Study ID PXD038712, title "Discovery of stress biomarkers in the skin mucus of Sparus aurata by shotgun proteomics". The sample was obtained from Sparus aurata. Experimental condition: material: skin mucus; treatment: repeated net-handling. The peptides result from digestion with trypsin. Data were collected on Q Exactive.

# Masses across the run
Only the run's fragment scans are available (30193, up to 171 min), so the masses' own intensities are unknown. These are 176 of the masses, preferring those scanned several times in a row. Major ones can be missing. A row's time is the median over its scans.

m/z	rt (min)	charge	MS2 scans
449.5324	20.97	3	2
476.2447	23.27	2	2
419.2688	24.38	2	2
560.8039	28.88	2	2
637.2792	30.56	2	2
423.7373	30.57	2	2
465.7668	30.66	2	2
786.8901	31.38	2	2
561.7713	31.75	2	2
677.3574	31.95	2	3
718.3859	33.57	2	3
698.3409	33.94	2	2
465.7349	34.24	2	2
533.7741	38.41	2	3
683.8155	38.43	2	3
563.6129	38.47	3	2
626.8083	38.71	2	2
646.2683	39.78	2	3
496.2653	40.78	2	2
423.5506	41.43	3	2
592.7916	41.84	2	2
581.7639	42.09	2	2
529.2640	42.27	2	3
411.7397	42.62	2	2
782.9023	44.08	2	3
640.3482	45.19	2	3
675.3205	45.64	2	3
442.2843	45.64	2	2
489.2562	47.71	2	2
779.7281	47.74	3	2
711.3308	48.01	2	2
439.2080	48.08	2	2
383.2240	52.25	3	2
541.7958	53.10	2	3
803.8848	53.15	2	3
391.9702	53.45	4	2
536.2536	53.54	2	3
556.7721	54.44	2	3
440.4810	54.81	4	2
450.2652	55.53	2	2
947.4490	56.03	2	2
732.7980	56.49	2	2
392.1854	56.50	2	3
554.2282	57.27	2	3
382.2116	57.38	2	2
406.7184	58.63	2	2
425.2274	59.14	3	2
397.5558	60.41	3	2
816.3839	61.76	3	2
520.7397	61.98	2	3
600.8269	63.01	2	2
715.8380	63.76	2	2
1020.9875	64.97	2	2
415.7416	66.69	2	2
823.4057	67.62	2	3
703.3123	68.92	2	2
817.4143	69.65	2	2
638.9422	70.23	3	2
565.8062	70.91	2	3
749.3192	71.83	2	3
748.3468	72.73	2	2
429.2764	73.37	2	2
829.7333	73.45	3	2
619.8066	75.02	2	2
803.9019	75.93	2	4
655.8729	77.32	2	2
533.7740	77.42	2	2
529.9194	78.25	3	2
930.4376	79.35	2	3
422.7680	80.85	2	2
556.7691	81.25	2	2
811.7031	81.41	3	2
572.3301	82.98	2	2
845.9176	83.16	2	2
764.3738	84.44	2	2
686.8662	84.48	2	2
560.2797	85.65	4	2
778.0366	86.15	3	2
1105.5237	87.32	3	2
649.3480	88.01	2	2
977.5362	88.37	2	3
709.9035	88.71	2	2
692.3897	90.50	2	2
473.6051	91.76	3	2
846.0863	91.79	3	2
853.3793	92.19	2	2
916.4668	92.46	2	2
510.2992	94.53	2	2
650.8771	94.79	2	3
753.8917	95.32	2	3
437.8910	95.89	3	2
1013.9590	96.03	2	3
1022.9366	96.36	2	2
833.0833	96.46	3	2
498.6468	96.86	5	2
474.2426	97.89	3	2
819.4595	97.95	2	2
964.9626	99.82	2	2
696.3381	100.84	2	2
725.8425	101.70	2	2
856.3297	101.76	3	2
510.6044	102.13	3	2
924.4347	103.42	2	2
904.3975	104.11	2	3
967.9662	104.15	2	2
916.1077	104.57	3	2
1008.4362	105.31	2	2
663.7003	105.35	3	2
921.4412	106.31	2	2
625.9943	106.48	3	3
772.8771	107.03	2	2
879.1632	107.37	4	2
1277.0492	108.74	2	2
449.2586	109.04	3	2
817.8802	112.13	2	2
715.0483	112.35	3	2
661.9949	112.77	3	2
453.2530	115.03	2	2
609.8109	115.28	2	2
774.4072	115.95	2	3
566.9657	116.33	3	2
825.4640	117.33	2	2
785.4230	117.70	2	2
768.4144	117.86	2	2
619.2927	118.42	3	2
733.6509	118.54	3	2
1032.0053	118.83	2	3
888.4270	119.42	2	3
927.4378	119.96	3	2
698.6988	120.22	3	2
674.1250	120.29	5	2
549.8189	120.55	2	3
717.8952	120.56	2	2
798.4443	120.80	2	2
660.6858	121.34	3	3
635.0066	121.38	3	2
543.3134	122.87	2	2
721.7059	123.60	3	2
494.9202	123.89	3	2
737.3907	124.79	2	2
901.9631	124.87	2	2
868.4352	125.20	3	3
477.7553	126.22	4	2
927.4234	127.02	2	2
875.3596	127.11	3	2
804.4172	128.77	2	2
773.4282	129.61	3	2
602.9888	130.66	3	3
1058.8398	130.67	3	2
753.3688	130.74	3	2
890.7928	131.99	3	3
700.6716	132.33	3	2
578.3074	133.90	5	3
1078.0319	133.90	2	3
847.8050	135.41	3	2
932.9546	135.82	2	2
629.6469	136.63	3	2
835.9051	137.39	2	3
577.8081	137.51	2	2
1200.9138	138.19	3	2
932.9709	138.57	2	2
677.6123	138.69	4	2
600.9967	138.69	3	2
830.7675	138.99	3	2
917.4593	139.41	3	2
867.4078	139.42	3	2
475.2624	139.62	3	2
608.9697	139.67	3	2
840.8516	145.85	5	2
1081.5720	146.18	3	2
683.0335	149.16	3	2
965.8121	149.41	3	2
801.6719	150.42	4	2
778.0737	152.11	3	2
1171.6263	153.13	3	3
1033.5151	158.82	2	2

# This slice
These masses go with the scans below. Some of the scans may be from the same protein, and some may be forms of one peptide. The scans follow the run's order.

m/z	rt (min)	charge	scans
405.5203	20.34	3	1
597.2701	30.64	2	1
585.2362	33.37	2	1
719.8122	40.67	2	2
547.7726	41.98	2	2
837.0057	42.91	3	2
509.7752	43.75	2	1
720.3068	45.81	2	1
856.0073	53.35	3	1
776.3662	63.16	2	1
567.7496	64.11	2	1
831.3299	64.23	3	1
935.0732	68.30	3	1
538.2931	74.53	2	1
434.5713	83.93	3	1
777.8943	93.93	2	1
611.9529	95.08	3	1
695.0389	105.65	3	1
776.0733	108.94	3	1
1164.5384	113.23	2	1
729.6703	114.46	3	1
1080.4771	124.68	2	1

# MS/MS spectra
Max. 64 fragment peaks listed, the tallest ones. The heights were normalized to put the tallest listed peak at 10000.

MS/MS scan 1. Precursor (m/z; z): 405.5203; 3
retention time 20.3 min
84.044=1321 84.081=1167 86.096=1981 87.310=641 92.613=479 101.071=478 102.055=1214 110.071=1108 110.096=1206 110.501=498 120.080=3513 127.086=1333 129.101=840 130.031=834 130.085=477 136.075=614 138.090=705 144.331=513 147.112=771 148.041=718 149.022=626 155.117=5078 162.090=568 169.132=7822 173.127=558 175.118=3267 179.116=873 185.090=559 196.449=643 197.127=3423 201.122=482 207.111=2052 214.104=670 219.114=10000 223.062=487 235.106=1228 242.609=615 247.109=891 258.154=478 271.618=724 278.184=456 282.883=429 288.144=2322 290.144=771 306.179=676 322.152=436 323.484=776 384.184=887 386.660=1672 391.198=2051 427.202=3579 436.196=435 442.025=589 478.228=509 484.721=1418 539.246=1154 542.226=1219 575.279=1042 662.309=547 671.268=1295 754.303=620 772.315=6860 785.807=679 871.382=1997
Fragment annotation:
mz,ion
175.118,y1
290.144,y2
427.202,y3
214.104,y3++
542.226,y4
271.618,y4++
671.268,y5
772.315,y6
386.660,y6++
871.382,y7
436.196,y7++
484.721,y8++
323.484,y8+++
247.109,b2
754.303,y6-H2O
219.114,a2
384.184,prec-CH4SO+++
84.044,immonium E-H2O
102.055,immonium E
110.071,immonium H
First choice: M[Oxidation]VPVTEDHDR
How sure: 0.99
Competing matches: n/a

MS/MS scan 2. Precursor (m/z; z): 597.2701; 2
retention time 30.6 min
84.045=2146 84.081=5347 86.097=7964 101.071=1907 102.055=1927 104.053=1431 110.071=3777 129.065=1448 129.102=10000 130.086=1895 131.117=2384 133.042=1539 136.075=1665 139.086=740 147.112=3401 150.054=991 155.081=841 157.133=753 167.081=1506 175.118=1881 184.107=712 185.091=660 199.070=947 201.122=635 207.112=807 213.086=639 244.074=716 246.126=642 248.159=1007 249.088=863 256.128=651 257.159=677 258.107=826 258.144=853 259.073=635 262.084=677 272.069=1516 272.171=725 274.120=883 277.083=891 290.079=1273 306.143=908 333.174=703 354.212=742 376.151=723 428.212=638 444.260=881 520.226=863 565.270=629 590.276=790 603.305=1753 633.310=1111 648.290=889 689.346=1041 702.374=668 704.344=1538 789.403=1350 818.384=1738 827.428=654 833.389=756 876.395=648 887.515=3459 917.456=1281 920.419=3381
Fragment annotation:
mz,ion
147.112,y1
333.174,y3
590.276,y5
689.346,y6
818.384,y7
917.456,y8
277.083,b2
376.151,b3
129.102,y1-H2O
130.086,y1-NH3
258.144,y2-H2O
213.086,b2-CH4SO
259.073,b2-H2O
249.088,a2
565.270,prec-CH4SO++
84.045,immonium E-H2O
84.081,immonium K-NH3
101.071,immonium Q
102.055,immonium E
104.053,immonium M
First choice: M[Oxidation]EVEVQEGEK
How sure: 0.99
Competing matches: n/a

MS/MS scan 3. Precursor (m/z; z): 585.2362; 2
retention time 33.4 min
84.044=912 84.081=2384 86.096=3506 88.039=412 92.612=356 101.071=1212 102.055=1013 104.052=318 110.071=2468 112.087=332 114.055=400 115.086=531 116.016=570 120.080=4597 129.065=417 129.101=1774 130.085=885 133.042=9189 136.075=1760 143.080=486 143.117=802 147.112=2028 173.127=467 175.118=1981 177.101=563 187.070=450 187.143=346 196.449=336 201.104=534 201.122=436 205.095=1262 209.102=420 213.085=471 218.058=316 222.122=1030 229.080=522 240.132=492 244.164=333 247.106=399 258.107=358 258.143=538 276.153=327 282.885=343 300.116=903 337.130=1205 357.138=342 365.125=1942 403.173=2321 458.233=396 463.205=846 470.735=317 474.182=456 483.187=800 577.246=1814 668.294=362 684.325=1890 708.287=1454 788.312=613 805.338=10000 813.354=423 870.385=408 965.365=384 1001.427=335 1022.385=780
Fragment annotation:
mz,ion
175.118,y1
463.205,y3
577.246,y4
708.287,y5
805.338,y6
403.173,y6++
965.365,y7
483.187,y7++
1022.385,y8
205.095,b2
365.125,b3
788.312,y6-NH3
177.101,a2
337.130,a3
218.058,internal GC[Carbamidomethyl]
84.044,immonium Q-NH3
101.071,immonium Q
104.052,immonium M
112.087,immonium R-NH3
120.080,immonium F
133.042,immonium C(cam)
First choice: FGC[Carbamidomethyl]PMNC[Carbamidomethyl]QR
How sure: 0.99
Competing matches: n/a

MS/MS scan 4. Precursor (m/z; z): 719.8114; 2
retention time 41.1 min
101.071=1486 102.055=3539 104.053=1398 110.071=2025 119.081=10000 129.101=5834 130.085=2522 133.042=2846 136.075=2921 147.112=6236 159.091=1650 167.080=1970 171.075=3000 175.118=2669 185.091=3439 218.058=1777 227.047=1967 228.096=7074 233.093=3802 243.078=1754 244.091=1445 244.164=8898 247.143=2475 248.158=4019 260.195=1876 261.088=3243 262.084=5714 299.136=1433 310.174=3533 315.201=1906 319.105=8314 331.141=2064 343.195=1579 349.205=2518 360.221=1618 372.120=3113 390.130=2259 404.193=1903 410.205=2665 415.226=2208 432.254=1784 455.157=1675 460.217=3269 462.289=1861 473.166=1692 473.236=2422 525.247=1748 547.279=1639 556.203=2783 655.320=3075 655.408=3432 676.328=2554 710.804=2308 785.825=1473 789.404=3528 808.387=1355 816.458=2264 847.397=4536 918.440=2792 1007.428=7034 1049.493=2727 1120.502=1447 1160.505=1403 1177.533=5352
Fragment annotation:
mz,ion
147.112,y1
244.164,y2
415.226,y4
847.397,y8
1007.428,y9
1120.502,y10
1177.533,y11
262.084,b2
319.105,b3
129.101,y1-H2O
130.085,y1-NH3
1160.505,y11-NH3
710.804,prec-H2O++
331.141,internal C[Carbamidomethyl]GL
133.042,immonium C(cam)
First choice: TC[Carbamidomethyl]GLC[Carbamidomethyl]GNFNGNPK
How sure: 0.99
Competing matches: n/a

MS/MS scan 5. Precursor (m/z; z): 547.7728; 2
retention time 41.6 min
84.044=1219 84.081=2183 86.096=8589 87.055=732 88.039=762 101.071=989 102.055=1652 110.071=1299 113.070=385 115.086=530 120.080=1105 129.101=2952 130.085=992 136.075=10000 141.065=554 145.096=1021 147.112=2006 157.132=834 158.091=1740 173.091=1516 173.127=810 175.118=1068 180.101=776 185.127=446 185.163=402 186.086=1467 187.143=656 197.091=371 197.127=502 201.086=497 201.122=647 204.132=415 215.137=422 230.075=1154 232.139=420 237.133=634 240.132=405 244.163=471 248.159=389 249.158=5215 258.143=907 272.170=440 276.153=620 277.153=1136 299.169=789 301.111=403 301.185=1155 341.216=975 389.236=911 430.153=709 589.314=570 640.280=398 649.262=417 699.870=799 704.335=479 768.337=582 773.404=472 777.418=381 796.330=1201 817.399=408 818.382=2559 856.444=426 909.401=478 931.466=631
Fragment annotation:
mz,ion
147.112,y1
276.153,y2
389.236,y3
589.314,y5
704.335,y6
818.382,y7
931.466,y8
277.153,b2
129.101,y1-H2O
130.085,y1-NH3
258.143,y2-H2O
249.158,a2
173.091,internal AE-CO
201.086,internal AE
230.075,internal ND
301.111,internal NDA
430.153,internal NDAE
84.044,immonium E-H2O
84.081,immonium K-NH3
86.096,immonium L/I
87.055,immonium N
88.039,immonium D
102.055,immonium E
136.075,immonium Y
First choice: YLNDAELEK
How sure: 0.99
Competing matches: n/a

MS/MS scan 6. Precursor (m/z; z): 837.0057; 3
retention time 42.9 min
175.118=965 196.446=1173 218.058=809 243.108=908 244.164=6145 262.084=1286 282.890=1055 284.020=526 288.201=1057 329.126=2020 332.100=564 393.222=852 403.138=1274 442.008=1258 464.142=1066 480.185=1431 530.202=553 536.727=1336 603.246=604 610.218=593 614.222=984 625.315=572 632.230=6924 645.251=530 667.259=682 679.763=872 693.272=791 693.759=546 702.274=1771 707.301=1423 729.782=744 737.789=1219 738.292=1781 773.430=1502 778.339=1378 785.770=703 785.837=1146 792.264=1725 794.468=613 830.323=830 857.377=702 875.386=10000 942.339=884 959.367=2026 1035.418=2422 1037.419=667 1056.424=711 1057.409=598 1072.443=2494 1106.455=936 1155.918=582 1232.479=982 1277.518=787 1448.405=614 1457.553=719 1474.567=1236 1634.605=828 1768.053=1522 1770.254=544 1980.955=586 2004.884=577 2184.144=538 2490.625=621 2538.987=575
Fragment annotation:
mz,ion
244.164,y2
707.301,y6
778.339,y7
875.386,y8
1035.418,y9
1106.455,y10
1277.518,y12
329.126,b3
530.202,b5
667.259,b6
830.323,b7
959.367,b8
480.185,b8++
1072.443,b9
536.727,b9++
1232.479,b10
645.251,b11++
702.274,b12++
1474.567,b13
737.789,b13++
1634.605,b14
857.377,y8-H2O
942.339,b8-NH3
693.272,b12-H2O++
693.759,b12-NH3++
1457.553,b13-NH3
218.058,internal C[Carbamidomethyl]G
243.108,internal GNA
262.084,internal TC[Carbamidomethyl]
332.100,internal C[Carbamidomethyl]GN
403.138,internal C[Carbamidomethyl]GNA
464.142,internal TC[Carbamidomethyl]SD
632.230,internal PATC[Carbamidomethyl]SD
738.292,b13++ iso1
First choice: C[Carbamidomethyl]PANSHYELC[Carbamidomethyl]GNAC[Carbamidomethyl]PATC[Carbamidomethyl]SDPK
How sure: 0.99
Competing matches: n/a

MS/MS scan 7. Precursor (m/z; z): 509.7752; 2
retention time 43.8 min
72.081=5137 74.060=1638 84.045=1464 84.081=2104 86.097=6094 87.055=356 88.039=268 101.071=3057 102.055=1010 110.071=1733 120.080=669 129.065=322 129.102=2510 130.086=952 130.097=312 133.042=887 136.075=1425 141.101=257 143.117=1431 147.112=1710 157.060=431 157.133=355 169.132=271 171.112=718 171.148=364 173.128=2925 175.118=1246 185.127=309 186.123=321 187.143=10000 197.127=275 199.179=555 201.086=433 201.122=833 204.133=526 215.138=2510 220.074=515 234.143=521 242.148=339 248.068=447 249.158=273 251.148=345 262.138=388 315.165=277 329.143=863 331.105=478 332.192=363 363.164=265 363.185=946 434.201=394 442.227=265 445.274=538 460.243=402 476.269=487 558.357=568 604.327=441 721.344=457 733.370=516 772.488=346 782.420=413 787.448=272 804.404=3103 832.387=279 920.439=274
Fragment annotation:
mz,ion
147.112,y1
262.138,y2
363.185,y3
476.269,y4
604.327,y5
733.370,y6
804.404,y7
215.138,b2
129.102,y1-H2O
130.086,y1-NH3
197.127,b2-H2O
74.060,a1
187.143,a2
157.133,internal LA-CO
185.127,internal LA
201.086,internal AE
242.148,internal QL
329.143,internal AEQ
442.227,internal LAEQ
84.045,immonium E-H2O
84.081,immonium K-NH3
86.097,immonium L/I
88.039,immonium D
101.071,immonium Q
102.055,immonium E
First choice: TLAEQLTDK
How sure: 0.99
Competing matches: n/a

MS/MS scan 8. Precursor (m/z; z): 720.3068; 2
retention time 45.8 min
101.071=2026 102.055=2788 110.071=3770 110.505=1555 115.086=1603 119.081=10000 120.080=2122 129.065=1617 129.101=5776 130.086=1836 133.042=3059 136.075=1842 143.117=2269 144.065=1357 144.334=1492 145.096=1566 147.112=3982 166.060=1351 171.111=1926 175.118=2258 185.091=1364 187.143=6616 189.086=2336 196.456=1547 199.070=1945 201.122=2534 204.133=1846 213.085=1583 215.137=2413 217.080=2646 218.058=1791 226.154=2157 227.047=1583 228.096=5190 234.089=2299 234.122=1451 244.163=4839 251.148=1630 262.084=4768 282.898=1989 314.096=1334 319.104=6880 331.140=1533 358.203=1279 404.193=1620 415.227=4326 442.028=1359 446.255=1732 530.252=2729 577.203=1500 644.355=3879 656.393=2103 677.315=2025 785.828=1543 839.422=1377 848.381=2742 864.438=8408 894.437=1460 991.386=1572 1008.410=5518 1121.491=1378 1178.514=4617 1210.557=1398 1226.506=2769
Relative to scan 4, the neutral mass is about 0.99 Da heavier. The peaks in common include scan 4's b2, b3, y1, y2 and y4. Moved by the same mass: that scan's y8 to 848.381, y9 to 1008.410, y10 to 1121.491, y11 to 1178.514.
Fragment annotation:
mz,ion
147.112,y1
244.163,y2
358.203,y3
415.227,y4
530.252,y5
677.315,y6
848.381,y8
1008.410,y9
1121.491,y10
1178.514,y11
262.084,b2
319.104,b3
129.101,y1-H2O
130.086,y1-NH3
226.154,y2-H2O
991.386,y9-NH3
234.089,a2
331.140,internal C[Carbamidomethyl]GL
120.080,immonium F
133.042,immonium C(cam)
First choice: TC[Carbamidomethyl]GLC[Carbamidomethyl]GNFN[Deamidated]GNPK
How sure: 0.99
Competing matches: n/a

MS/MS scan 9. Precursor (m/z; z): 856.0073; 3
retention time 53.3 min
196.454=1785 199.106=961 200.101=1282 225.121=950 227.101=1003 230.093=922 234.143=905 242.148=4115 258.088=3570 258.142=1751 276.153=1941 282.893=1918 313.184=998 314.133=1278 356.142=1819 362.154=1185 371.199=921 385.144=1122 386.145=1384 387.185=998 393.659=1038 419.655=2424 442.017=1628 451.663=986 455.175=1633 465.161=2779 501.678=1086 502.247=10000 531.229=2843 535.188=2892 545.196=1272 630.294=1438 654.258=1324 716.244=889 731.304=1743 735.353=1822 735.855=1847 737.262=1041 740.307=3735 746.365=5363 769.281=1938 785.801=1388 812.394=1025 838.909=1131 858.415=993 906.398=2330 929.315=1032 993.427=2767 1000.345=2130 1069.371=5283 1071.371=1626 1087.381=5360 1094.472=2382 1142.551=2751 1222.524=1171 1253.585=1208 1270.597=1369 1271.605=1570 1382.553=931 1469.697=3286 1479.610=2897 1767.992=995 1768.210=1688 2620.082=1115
Fragment annotation:
mz,ion
276.153,y2
502.247,y4
746.365,y6
906.398,y7
993.427,y8
1094.472,y9
1222.524,y10
1382.553,y11
1479.610,y12
740.307,y12++
362.154,b3
654.258,b5
769.281,b6
385.144,b6++
929.315,b7
465.161,b7++
1000.345,b8
1087.381,b9
258.142,y2-H2O
387.185,y3-H2O
731.304,y12-H2O++
1069.371,b9-H2O
535.188,b9-H2O++
199.106,internal PE-CO
227.101,internal PE
230.093,internal PC[Carbamidomethyl]-CO
258.088,internal PC[Carbamidomethyl]
356.142,internal PEE
386.145,internal PC[Carbamidomethyl]Q
545.196,internal HYED
First choice: HSHYEDC[Carbamidomethyl]ASPC[Carbamidomethyl]QTSC[Carbamidomethyl]PFPEEK
How sure: 0.99
Competing matches: n/a
Likely co-fragmented peptide: LQAQQDAVNIVC[Carbamidomethyl]HSK, 2+, precursor 855.93. Ions: y2 234.143, b2 242.148, b3 313.184, y3 371.199, y4 531.229, y5 630.294, y10 1142.551, y13 1469.697

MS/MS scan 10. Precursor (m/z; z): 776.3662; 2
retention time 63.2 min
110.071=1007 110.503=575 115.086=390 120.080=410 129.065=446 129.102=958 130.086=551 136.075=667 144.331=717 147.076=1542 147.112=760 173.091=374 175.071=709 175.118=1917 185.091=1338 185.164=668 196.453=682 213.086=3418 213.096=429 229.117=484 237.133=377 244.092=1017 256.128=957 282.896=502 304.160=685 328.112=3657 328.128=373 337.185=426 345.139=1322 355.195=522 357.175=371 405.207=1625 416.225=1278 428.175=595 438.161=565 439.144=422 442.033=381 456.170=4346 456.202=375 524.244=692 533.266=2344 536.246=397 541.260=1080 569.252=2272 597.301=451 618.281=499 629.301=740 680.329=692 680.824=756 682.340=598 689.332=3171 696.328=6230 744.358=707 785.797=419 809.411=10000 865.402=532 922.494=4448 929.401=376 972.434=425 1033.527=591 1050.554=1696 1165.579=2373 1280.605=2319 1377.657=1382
Fragment annotation:
mz,ion
175.118,y1
304.160,y2
405.207,y3
533.266,y4
696.328,y5
809.411,y6
922.494,y7
1050.554,y8
1165.579,y9
1280.605,y10
1377.657,y11
689.332,y11++
175.071,b2
1033.527,y8-NH3
680.329,y11-H2O++
680.824,y11-NH3++
147.076,a2
185.091,internal SP
213.086,internal PD
244.092,internal DQ
328.112,internal PDD
357.175,internal DQI
456.170,internal PDDQ
569.252,internal PDDQI
682.340,internal PDDQIL
136.075,immonium Y
First choice: SSPDDQILYQTER
How sure: 0.99
Competing matches: n/a

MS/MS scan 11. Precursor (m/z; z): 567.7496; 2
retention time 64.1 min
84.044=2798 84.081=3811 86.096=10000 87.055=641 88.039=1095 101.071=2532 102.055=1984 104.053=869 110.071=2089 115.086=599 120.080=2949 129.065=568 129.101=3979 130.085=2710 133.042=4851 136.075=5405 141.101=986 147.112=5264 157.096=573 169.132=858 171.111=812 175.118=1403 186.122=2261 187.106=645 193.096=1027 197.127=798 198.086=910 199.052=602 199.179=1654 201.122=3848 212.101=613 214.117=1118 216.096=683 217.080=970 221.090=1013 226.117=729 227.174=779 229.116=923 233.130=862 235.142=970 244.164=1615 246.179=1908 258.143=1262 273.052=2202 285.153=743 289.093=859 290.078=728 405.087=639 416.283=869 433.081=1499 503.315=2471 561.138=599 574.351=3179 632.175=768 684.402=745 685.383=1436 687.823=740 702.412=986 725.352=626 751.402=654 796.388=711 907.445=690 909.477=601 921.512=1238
Fragment annotation:
mz,ion
147.112,y1
246.179,y2
416.283,y4
503.315,y5
574.351,y6
702.412,y7
273.052,b2
433.081,b3
561.138,b4
632.175,b5
129.101,y1-H2O
130.085,y1-NH3
684.402,y7-H2O
685.383,y7-NH3
405.087,a3
198.086,internal ASG-H2O
216.096,internal ASG
258.143,internal SGL
84.044,immonium E-H2O
84.081,immonium K-NH3
86.096,immonium L/I
101.071,immonium Q
102.055,immonium E
133.042,immonium C(cam)
First choice: C[Pyro-carbamidomethyl]EC[Carbamidomethyl]QASGLVK
How sure: 0.75
Competing matches: n/a

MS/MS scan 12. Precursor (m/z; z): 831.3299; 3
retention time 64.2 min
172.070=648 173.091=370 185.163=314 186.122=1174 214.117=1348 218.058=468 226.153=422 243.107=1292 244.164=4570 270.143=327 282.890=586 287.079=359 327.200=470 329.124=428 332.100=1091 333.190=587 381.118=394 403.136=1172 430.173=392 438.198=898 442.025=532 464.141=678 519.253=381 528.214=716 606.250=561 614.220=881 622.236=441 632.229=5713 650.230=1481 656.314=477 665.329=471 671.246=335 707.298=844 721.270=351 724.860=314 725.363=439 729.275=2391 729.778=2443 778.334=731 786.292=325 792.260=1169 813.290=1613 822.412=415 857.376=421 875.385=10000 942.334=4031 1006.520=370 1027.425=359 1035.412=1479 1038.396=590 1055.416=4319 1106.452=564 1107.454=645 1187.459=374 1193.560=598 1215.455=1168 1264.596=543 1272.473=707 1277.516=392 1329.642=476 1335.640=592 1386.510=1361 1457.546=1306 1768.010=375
Against scan 6, this peptide measures about 17.03 Da lighter. Recurring here: scan 6's b3, y2, y6, y7, y8, y9, y10 and y12. Moved by the same mass, divided by the ion's charge: that scan's b6 to 650.230, b7 to 813.290, b8 to 942.334, b9 to 1055.416, b9++ to 528.214.
Fragment annotation:
mz,ion
244.164,y2
606.250,y5
707.298,y6
778.334,y7
875.385,y8
438.198,y8++
1035.412,y9
1106.452,y10
1277.516,y12
329.124,b3
650.230,b6
813.290,b7
942.334,b8
1055.416,b9
528.214,b9++
1215.455,b10
1272.473,b11
1386.510,b12
1457.546,b13
729.275,b13++
226.153,y2-H2O
857.376,y8-H2O
1038.396,b9-NH3
622.236,a6
1027.425,a9
1187.459,a10
172.070,internal GN
173.091,internal AT
218.058,internal C[Carbamidomethyl]G
243.107,internal GNA
270.143,internal PAT
332.100,internal C[Carbamidomethyl]GN
403.136,internal C[Carbamidomethyl]GNA
430.173,internal C[Carbamidomethyl]PAT
464.141,internal TC[Carbamidomethyl]SD
632.229,internal PATC[Carbamidomethyl]SD
729.778,b13++ iso1
1107.454,y10 iso1
First choice: C[Carbamidomethyl]PAN[Ammonia-loss]SHYELC[Carbamidomethyl]GNAC[Carbamidomethyl]PATC[Carbamidomethyl]SDPK
How sure: 0.70
Competing matches: n/a

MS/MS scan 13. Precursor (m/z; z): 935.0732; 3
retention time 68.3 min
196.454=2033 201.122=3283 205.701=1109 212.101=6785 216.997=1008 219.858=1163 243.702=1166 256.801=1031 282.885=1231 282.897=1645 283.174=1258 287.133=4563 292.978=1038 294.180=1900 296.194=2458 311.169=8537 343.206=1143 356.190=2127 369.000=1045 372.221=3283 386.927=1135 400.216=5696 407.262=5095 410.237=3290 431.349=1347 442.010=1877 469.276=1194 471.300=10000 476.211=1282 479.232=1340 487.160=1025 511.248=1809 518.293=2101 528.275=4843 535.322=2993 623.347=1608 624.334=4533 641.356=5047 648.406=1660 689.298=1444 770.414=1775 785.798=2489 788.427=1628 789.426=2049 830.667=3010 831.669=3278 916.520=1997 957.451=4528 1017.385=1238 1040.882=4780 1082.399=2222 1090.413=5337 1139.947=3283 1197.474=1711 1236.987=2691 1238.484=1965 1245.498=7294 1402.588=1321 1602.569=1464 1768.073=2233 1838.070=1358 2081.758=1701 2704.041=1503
Fragment annotation:
mz,ion
471.300,y4
957.451,y8
479.232,y8++
1402.588,y12
1040.882,y18++
1090.413,y19++
1139.947,y20++
1245.498,y22++
830.667,y22+++
201.122,b2
1236.987,y22-NH3++
296.194,b3-H2O
311.169,internal PNV
410.237,internal PNVV
487.160,internal PNC[Carbamidomethyl]D
First choice: VTIPNVVC[Carbamidomethyl]GDGC[Carbamidomethyl]EGNNC[Carbamidomethyl]PNC[Carbamidomethyl]DPARK
How sure: 0.90
Competing matches: n/a

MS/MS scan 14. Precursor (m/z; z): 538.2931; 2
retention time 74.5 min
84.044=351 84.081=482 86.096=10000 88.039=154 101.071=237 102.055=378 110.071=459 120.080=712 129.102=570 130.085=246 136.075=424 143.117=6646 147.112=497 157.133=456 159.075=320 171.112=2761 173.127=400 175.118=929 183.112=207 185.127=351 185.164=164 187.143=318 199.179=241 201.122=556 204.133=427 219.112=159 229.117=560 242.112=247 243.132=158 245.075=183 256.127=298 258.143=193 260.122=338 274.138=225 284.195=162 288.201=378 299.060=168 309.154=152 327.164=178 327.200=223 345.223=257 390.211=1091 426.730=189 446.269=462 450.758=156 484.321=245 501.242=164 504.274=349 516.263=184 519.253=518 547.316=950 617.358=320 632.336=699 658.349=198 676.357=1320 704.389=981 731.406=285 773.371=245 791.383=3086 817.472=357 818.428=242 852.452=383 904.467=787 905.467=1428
Fragment annotation:
mz,ion
147.112,y1
204.133,y2
390.211,y3
519.253,y4
632.336,y5
731.406,y6
818.428,y7
905.467,y8
171.112,b2
258.143,b3
129.102,y1-H2O
130.085,y1-NH3
501.242,y4-H2O
327.164,b4-H2O
143.117,a2
243.132,internal IE
256.127,internal VSS-H2O
274.138,internal VSS
84.044,immonium E-H2O
84.081,immonium K-NH3
86.096,immonium L/I
102.055,immonium E
First choice: AVSSVIEWGK
How sure: 0.99
Competing matches: n/a

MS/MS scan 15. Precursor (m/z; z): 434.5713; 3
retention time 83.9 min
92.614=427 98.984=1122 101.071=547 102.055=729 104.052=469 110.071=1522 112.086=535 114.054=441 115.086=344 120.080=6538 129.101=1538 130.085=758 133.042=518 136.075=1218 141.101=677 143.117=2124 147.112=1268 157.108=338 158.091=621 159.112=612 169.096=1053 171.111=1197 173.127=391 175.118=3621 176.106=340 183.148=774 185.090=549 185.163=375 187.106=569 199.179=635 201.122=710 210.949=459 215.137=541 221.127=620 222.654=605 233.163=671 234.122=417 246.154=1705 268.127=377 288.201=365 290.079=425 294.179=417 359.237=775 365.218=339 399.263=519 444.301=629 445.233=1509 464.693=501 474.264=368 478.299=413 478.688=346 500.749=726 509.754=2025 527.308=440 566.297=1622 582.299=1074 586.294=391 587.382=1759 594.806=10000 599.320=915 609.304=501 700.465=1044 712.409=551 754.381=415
Fragment annotation:
mz,ion
175.118,y1
288.201,y2
444.301,y3
222.654,y3++
365.218,y6++
445.233,y7++
509.754,y8++
566.297,y9++
594.806,y10++
171.111,b2
157.108,y1-H2O
158.091,y1-NH3
599.320,y5-NH3
712.409,y6-NH3
500.749,y8-H2O++
586.294,y10-NH3++
143.117,a2
290.079,internal EC[Carbamidomethyl]
102.055,immonium E
112.086,immonium R-NH3
133.042,immonium C(cam)
First choice: IGIEC[Carbamidomethyl]LGDRLR
How sure: 0.99
Competing matches: n/a

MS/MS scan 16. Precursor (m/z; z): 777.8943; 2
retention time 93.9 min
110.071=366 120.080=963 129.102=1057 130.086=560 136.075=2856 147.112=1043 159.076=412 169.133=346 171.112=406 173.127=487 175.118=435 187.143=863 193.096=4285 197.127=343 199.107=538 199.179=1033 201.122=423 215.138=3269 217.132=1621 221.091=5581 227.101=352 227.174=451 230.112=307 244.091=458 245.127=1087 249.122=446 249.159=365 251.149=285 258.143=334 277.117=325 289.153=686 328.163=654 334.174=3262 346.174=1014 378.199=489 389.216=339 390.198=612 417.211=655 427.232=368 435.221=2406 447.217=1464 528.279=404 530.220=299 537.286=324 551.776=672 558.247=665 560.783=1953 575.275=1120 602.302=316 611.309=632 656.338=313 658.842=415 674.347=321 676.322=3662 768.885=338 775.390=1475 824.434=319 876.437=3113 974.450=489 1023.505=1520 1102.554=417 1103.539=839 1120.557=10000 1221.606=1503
Fragment annotation:
mz,ion
147.112,y1
390.198,y3
447.217,y4
575.275,y5
676.322,y6
775.390,y7
876.437,y8
1023.505,y9
1120.557,y10
560.783,y10++
1221.606,y11
611.309,y11++
221.091,b2
334.174,b3
435.221,b4
129.102,y1-H2O
130.086,y1-NH3
258.143,y2-H2O
558.247,y5-NH3
1102.554,y10-H2O
1103.539,y10-NH3
551.776,y10-H2O++
602.302,y11-H2O++
658.842,y12-H2O++
417.211,b4-H2O
193.096,a2
768.885,prec-H2O++
171.112,internal TP-CO
173.127,internal TV-CO
187.143,internal LT-CO
197.127,internal LT-H2O
199.107,internal TP
201.122,internal TV
215.138,internal LT
217.132,internal PF-CO
230.112,internal TQ
244.091,internal NE
245.127,internal PF
249.122,internal FT
328.163,internal TPF-H2O
346.174,internal TPF
378.199,internal YLT
674.347,internal PFTVTQ
120.080,immonium F
136.075,immonium Y
First choice: GYLTPFTVTQGNEK
How sure: 0.99
Competing matches: n/a

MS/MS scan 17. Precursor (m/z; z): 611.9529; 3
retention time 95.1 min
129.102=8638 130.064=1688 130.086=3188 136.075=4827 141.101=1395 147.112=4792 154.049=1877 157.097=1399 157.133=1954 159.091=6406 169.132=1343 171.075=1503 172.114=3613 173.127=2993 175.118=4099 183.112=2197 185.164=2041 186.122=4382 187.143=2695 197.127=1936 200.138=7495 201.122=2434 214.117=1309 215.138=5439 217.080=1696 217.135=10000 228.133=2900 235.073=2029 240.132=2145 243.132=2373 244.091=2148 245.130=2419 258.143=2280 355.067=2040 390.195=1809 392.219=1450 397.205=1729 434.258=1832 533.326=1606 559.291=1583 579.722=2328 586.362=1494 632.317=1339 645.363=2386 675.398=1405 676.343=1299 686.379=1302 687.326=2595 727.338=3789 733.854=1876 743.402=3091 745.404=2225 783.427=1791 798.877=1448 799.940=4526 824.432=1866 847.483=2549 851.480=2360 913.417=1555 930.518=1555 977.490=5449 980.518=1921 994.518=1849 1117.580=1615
Fragment annotation:
mz,ion
147.112,y1
397.205,y3
727.338,y6
913.417,y7
687.326,b6
129.102,y1-H2O
130.086,y1-NH3
136.075,immonium Y
159.091,immonium W
First choice: KVQDTDFSWAQMSYK
How sure: 0.90
Competing matches: n/a

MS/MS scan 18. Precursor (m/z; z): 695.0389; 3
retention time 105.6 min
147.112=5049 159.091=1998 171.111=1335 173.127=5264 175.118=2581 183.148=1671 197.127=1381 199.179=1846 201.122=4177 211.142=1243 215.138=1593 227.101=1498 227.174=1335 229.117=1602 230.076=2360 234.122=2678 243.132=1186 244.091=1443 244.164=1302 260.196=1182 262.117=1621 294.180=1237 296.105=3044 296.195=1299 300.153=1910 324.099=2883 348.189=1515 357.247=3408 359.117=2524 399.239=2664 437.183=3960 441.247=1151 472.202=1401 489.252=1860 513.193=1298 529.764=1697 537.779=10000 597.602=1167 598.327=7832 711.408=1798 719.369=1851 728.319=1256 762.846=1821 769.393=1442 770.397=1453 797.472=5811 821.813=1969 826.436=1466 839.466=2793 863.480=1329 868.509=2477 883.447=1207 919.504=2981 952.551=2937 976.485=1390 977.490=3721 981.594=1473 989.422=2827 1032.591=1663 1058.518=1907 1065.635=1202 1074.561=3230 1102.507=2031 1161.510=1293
Fragment annotation:
mz,ion
147.112,y1
260.196,y2
357.247,y3
797.472,y7
399.239,y7++
868.509,y8
981.594,y9
262.117,b2
989.422,b9
1102.507,b10
234.122,a2
513.193,internal PQDGD
First choice: NFSKPQDGDIIAPELTPLK
How sure: 0.90
Competing matches: n/a

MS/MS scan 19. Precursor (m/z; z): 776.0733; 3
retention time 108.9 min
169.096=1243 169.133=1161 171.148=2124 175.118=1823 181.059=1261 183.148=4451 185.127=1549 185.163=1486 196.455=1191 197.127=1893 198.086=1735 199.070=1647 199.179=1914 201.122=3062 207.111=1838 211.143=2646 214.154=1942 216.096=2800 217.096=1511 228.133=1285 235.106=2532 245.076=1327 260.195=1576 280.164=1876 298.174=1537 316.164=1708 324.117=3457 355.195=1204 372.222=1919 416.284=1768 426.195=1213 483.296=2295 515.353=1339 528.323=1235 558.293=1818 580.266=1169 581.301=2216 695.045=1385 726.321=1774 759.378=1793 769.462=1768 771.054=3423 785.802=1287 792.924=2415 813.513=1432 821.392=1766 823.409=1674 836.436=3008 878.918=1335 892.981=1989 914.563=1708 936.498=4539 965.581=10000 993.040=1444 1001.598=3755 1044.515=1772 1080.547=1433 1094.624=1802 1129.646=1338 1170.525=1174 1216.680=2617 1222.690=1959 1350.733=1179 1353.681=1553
Fragment annotation:
mz,ion
372.222,y3
528.323,y4
769.462,y6
965.581,y8
483.296,y8++
1094.624,y9
1222.690,y10
1350.733,y11
792.924,y13++
836.436,y14++
892.981,y15++
936.498,y16++
993.040,y17++
245.076,b2
355.195,y3-NH3
324.117,b3-H2O
280.164,internal PLS-H2O
298.174,internal PLS
First choice: EDPLSLSFSQQEPVQLRPQK
How sure: 0.99
Competing matches: n/a

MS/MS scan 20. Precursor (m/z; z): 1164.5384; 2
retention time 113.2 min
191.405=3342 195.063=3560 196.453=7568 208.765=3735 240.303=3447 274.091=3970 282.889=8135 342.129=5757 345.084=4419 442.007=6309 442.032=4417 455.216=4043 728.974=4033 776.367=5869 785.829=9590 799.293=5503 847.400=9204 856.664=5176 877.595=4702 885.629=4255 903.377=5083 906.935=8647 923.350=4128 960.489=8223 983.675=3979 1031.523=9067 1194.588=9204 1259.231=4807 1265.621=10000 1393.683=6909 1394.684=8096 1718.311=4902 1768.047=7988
Fragment annotation:
mz,ion
776.367,y7
847.400,y8
960.489,y9
1031.523,y10
1194.588,y11
1265.621,y12
1393.683,y13
342.129,b3-H2O
455.216,b4-H2O
1394.684,y13 iso1
First choice: EETLC[Carbamidomethyl]DSVQAYALAC[Carbamidomethyl]QNAGVK at M+1
How sure: 0.90
Competing matches: n/a

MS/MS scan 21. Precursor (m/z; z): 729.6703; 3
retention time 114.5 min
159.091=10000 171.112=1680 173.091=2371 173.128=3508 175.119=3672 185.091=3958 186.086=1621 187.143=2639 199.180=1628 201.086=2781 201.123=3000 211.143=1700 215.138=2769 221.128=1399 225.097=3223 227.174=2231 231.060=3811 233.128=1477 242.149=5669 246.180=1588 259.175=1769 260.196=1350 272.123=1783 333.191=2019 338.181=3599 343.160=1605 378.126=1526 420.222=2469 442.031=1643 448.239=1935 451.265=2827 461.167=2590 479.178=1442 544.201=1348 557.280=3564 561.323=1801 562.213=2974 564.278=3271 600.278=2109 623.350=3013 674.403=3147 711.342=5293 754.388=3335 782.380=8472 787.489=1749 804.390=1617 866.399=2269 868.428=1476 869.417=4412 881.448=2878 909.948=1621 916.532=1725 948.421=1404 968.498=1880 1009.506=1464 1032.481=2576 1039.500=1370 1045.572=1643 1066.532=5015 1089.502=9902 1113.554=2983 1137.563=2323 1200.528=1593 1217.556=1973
Fragment annotation:
mz,ion
333.191,y2
420.222,y3
564.278,y5
711.342,y6
782.380,y7
881.448,y8
1009.506,y10
1066.532,y11
1137.563,y12
804.390,y17++
231.060,b2
378.126,b3
479.178,b4
461.167,b4-H2O
562.213,b5-H2O
186.086,internal AGG
343.160,internal TPSG
159.091,immonium W
First choice: DDFTTPSGTQAGGAVAFGSSWK
How sure: 0.99
Competing matches: n/a
Likely co-fragmented peptide: GALQGYDMSTFIR, 2+, precursor 729.86. Ions: y1 175.119, b3 242.149, y5 623.350, y6 754.388, y7 869.417, y8 1032.481, y9 1089.502, y10 1217.556

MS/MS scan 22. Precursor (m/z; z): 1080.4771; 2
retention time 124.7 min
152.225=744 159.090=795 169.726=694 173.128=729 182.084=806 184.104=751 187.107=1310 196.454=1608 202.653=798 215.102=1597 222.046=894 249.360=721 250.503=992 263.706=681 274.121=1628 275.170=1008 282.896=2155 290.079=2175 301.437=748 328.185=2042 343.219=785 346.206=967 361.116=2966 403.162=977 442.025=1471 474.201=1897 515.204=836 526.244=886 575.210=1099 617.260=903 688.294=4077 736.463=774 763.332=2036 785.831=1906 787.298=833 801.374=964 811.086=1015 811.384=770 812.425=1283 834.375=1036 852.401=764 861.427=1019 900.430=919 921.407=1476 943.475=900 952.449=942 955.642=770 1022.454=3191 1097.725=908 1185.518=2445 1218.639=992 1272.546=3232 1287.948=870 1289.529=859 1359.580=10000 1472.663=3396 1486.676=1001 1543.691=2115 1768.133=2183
Fragment annotation:
mz,ion
275.170,y3
346.206,y4
763.332,y7
834.375,y8
921.407,y9
1022.454,y10
1185.518,y11
1272.546,y12
1359.580,y13
1472.663,y14
1543.691,y15
215.102,b2
328.185,b3
617.260,b5
688.294,b6
801.374,b7
187.107,a2
274.121,internal LC[Carbamidomethyl]
290.079,internal C[Carbamidomethyl]E
361.116,internal C[Carbamidomethyl]EA
403.162,internal LC[Carbamidomethyl]E
474.201,internal LC[Carbamidomethyl]EA
First choice: DVLC[Carbamidomethyl]EAISSYTSAC[Carbamidomethyl]QEAGAK
How sure: 0.90
Competing matches: n/a

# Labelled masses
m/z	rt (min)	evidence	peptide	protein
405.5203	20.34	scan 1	M[Oxidation]VPVTEDHDR	BLVRB
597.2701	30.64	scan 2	M[Oxidation]EVEVQEGEK	PSMD1
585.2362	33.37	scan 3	FGC[Carbamidomethyl]PMNC[Carbamidomethyl]QR	FCGBP
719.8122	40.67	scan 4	TC[Carbamidomethyl]GLC[Carbamidomethyl]GNFNGNPK	FCGBP
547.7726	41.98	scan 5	YLNDAELEK	SAMHD1
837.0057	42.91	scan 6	C[Carbamidomethyl]PANSHYELC[Carbamidomethyl]GNAC[Carbamidomethyl]PATC[Carbamidomethyl]SDPK	FCGBP
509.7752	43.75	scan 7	TLAEQLTDK	ME2
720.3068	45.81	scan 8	TC[Carbamidomethyl]GLC[Carbamidomethyl]GNFN[Deamidated]GNPK	FCGBP
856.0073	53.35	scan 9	HSHYEDC[Carbamidomethyl]ASPC[Carbamidomethyl]QTSC[Carbamidomethyl]PFPEEK	FCGBP
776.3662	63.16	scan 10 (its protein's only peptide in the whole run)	SSPDDQILYQTER	MLEC (rests on one peptide)
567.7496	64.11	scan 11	C[Pyro-carbamidomethyl]EC[Carbamidomethyl]QASGLVK (uncertain)	FCGBP, if the peptide is right
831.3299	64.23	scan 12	C[Carbamidomethyl]PAN[Ammonia-loss]SHYELC[Carbamidomethyl]GNAC[Carbamidomethyl]PATC[Carbamidomethyl]SDPK (uncertain)	FCGBP, if the peptide is right
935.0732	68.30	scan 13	VTIPNVVC[Carbamidomethyl]GDGC[Carbamidomethyl]EGNNC[Carbamidomethyl]PNC[Carbamidomethyl]DPARK	FCGBP
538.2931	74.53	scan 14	AVSSVIEWGK	FCGBP
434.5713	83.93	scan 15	IGIEC[Carbamidomethyl]LGDRLR	SAMHD1
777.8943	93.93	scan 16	GYLTPFTVTQGNEK	FCGBP
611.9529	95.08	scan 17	KVQDTDFSWAQMSYK	FCGBP
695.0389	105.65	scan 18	NFSKPQDGDIIAPELTPLK	SAMHD1
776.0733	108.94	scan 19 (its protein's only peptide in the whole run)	EDPLSLSFSQQEPVQLRPQK	itgb2 (rests on one peptide)
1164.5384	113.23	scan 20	EETLC[Carbamidomethyl]DSVQAYALAC[Carbamidomethyl]QNAGVK at M+1	FCGBP
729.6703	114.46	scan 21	DDFTTPSGTQAGGAVAFGSSWK	FCGBP
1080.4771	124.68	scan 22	DVLC[Carbamidomethyl]EAISSYTSAC[Carbamidomethyl]QEAGAK	FCGBP

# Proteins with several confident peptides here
- Scans 3, 4, 6, 8, 9, 13, 14, 16, 17, 20, 21 and 22: 11 peptides of Fc gamma binding protein (FCGBP, A0A671TVG4). These scans cover residues 352-366, 562-596, 703-724, 1047-1066, 1367-1391, 1769-1778, 1882-1911, 2426-2439 and 2628-2648 of its 2948 residues. Scans 11 and 12 may belong here too.
- Scans 5, 15 and 18: 3 peptides of Deoxynucleoside triphosphate triphosphohydrolase SAMHD1 (SAMHD1, A0A671W7M4). These scans cover residues 71-90 and 572-590 of its 626 residues.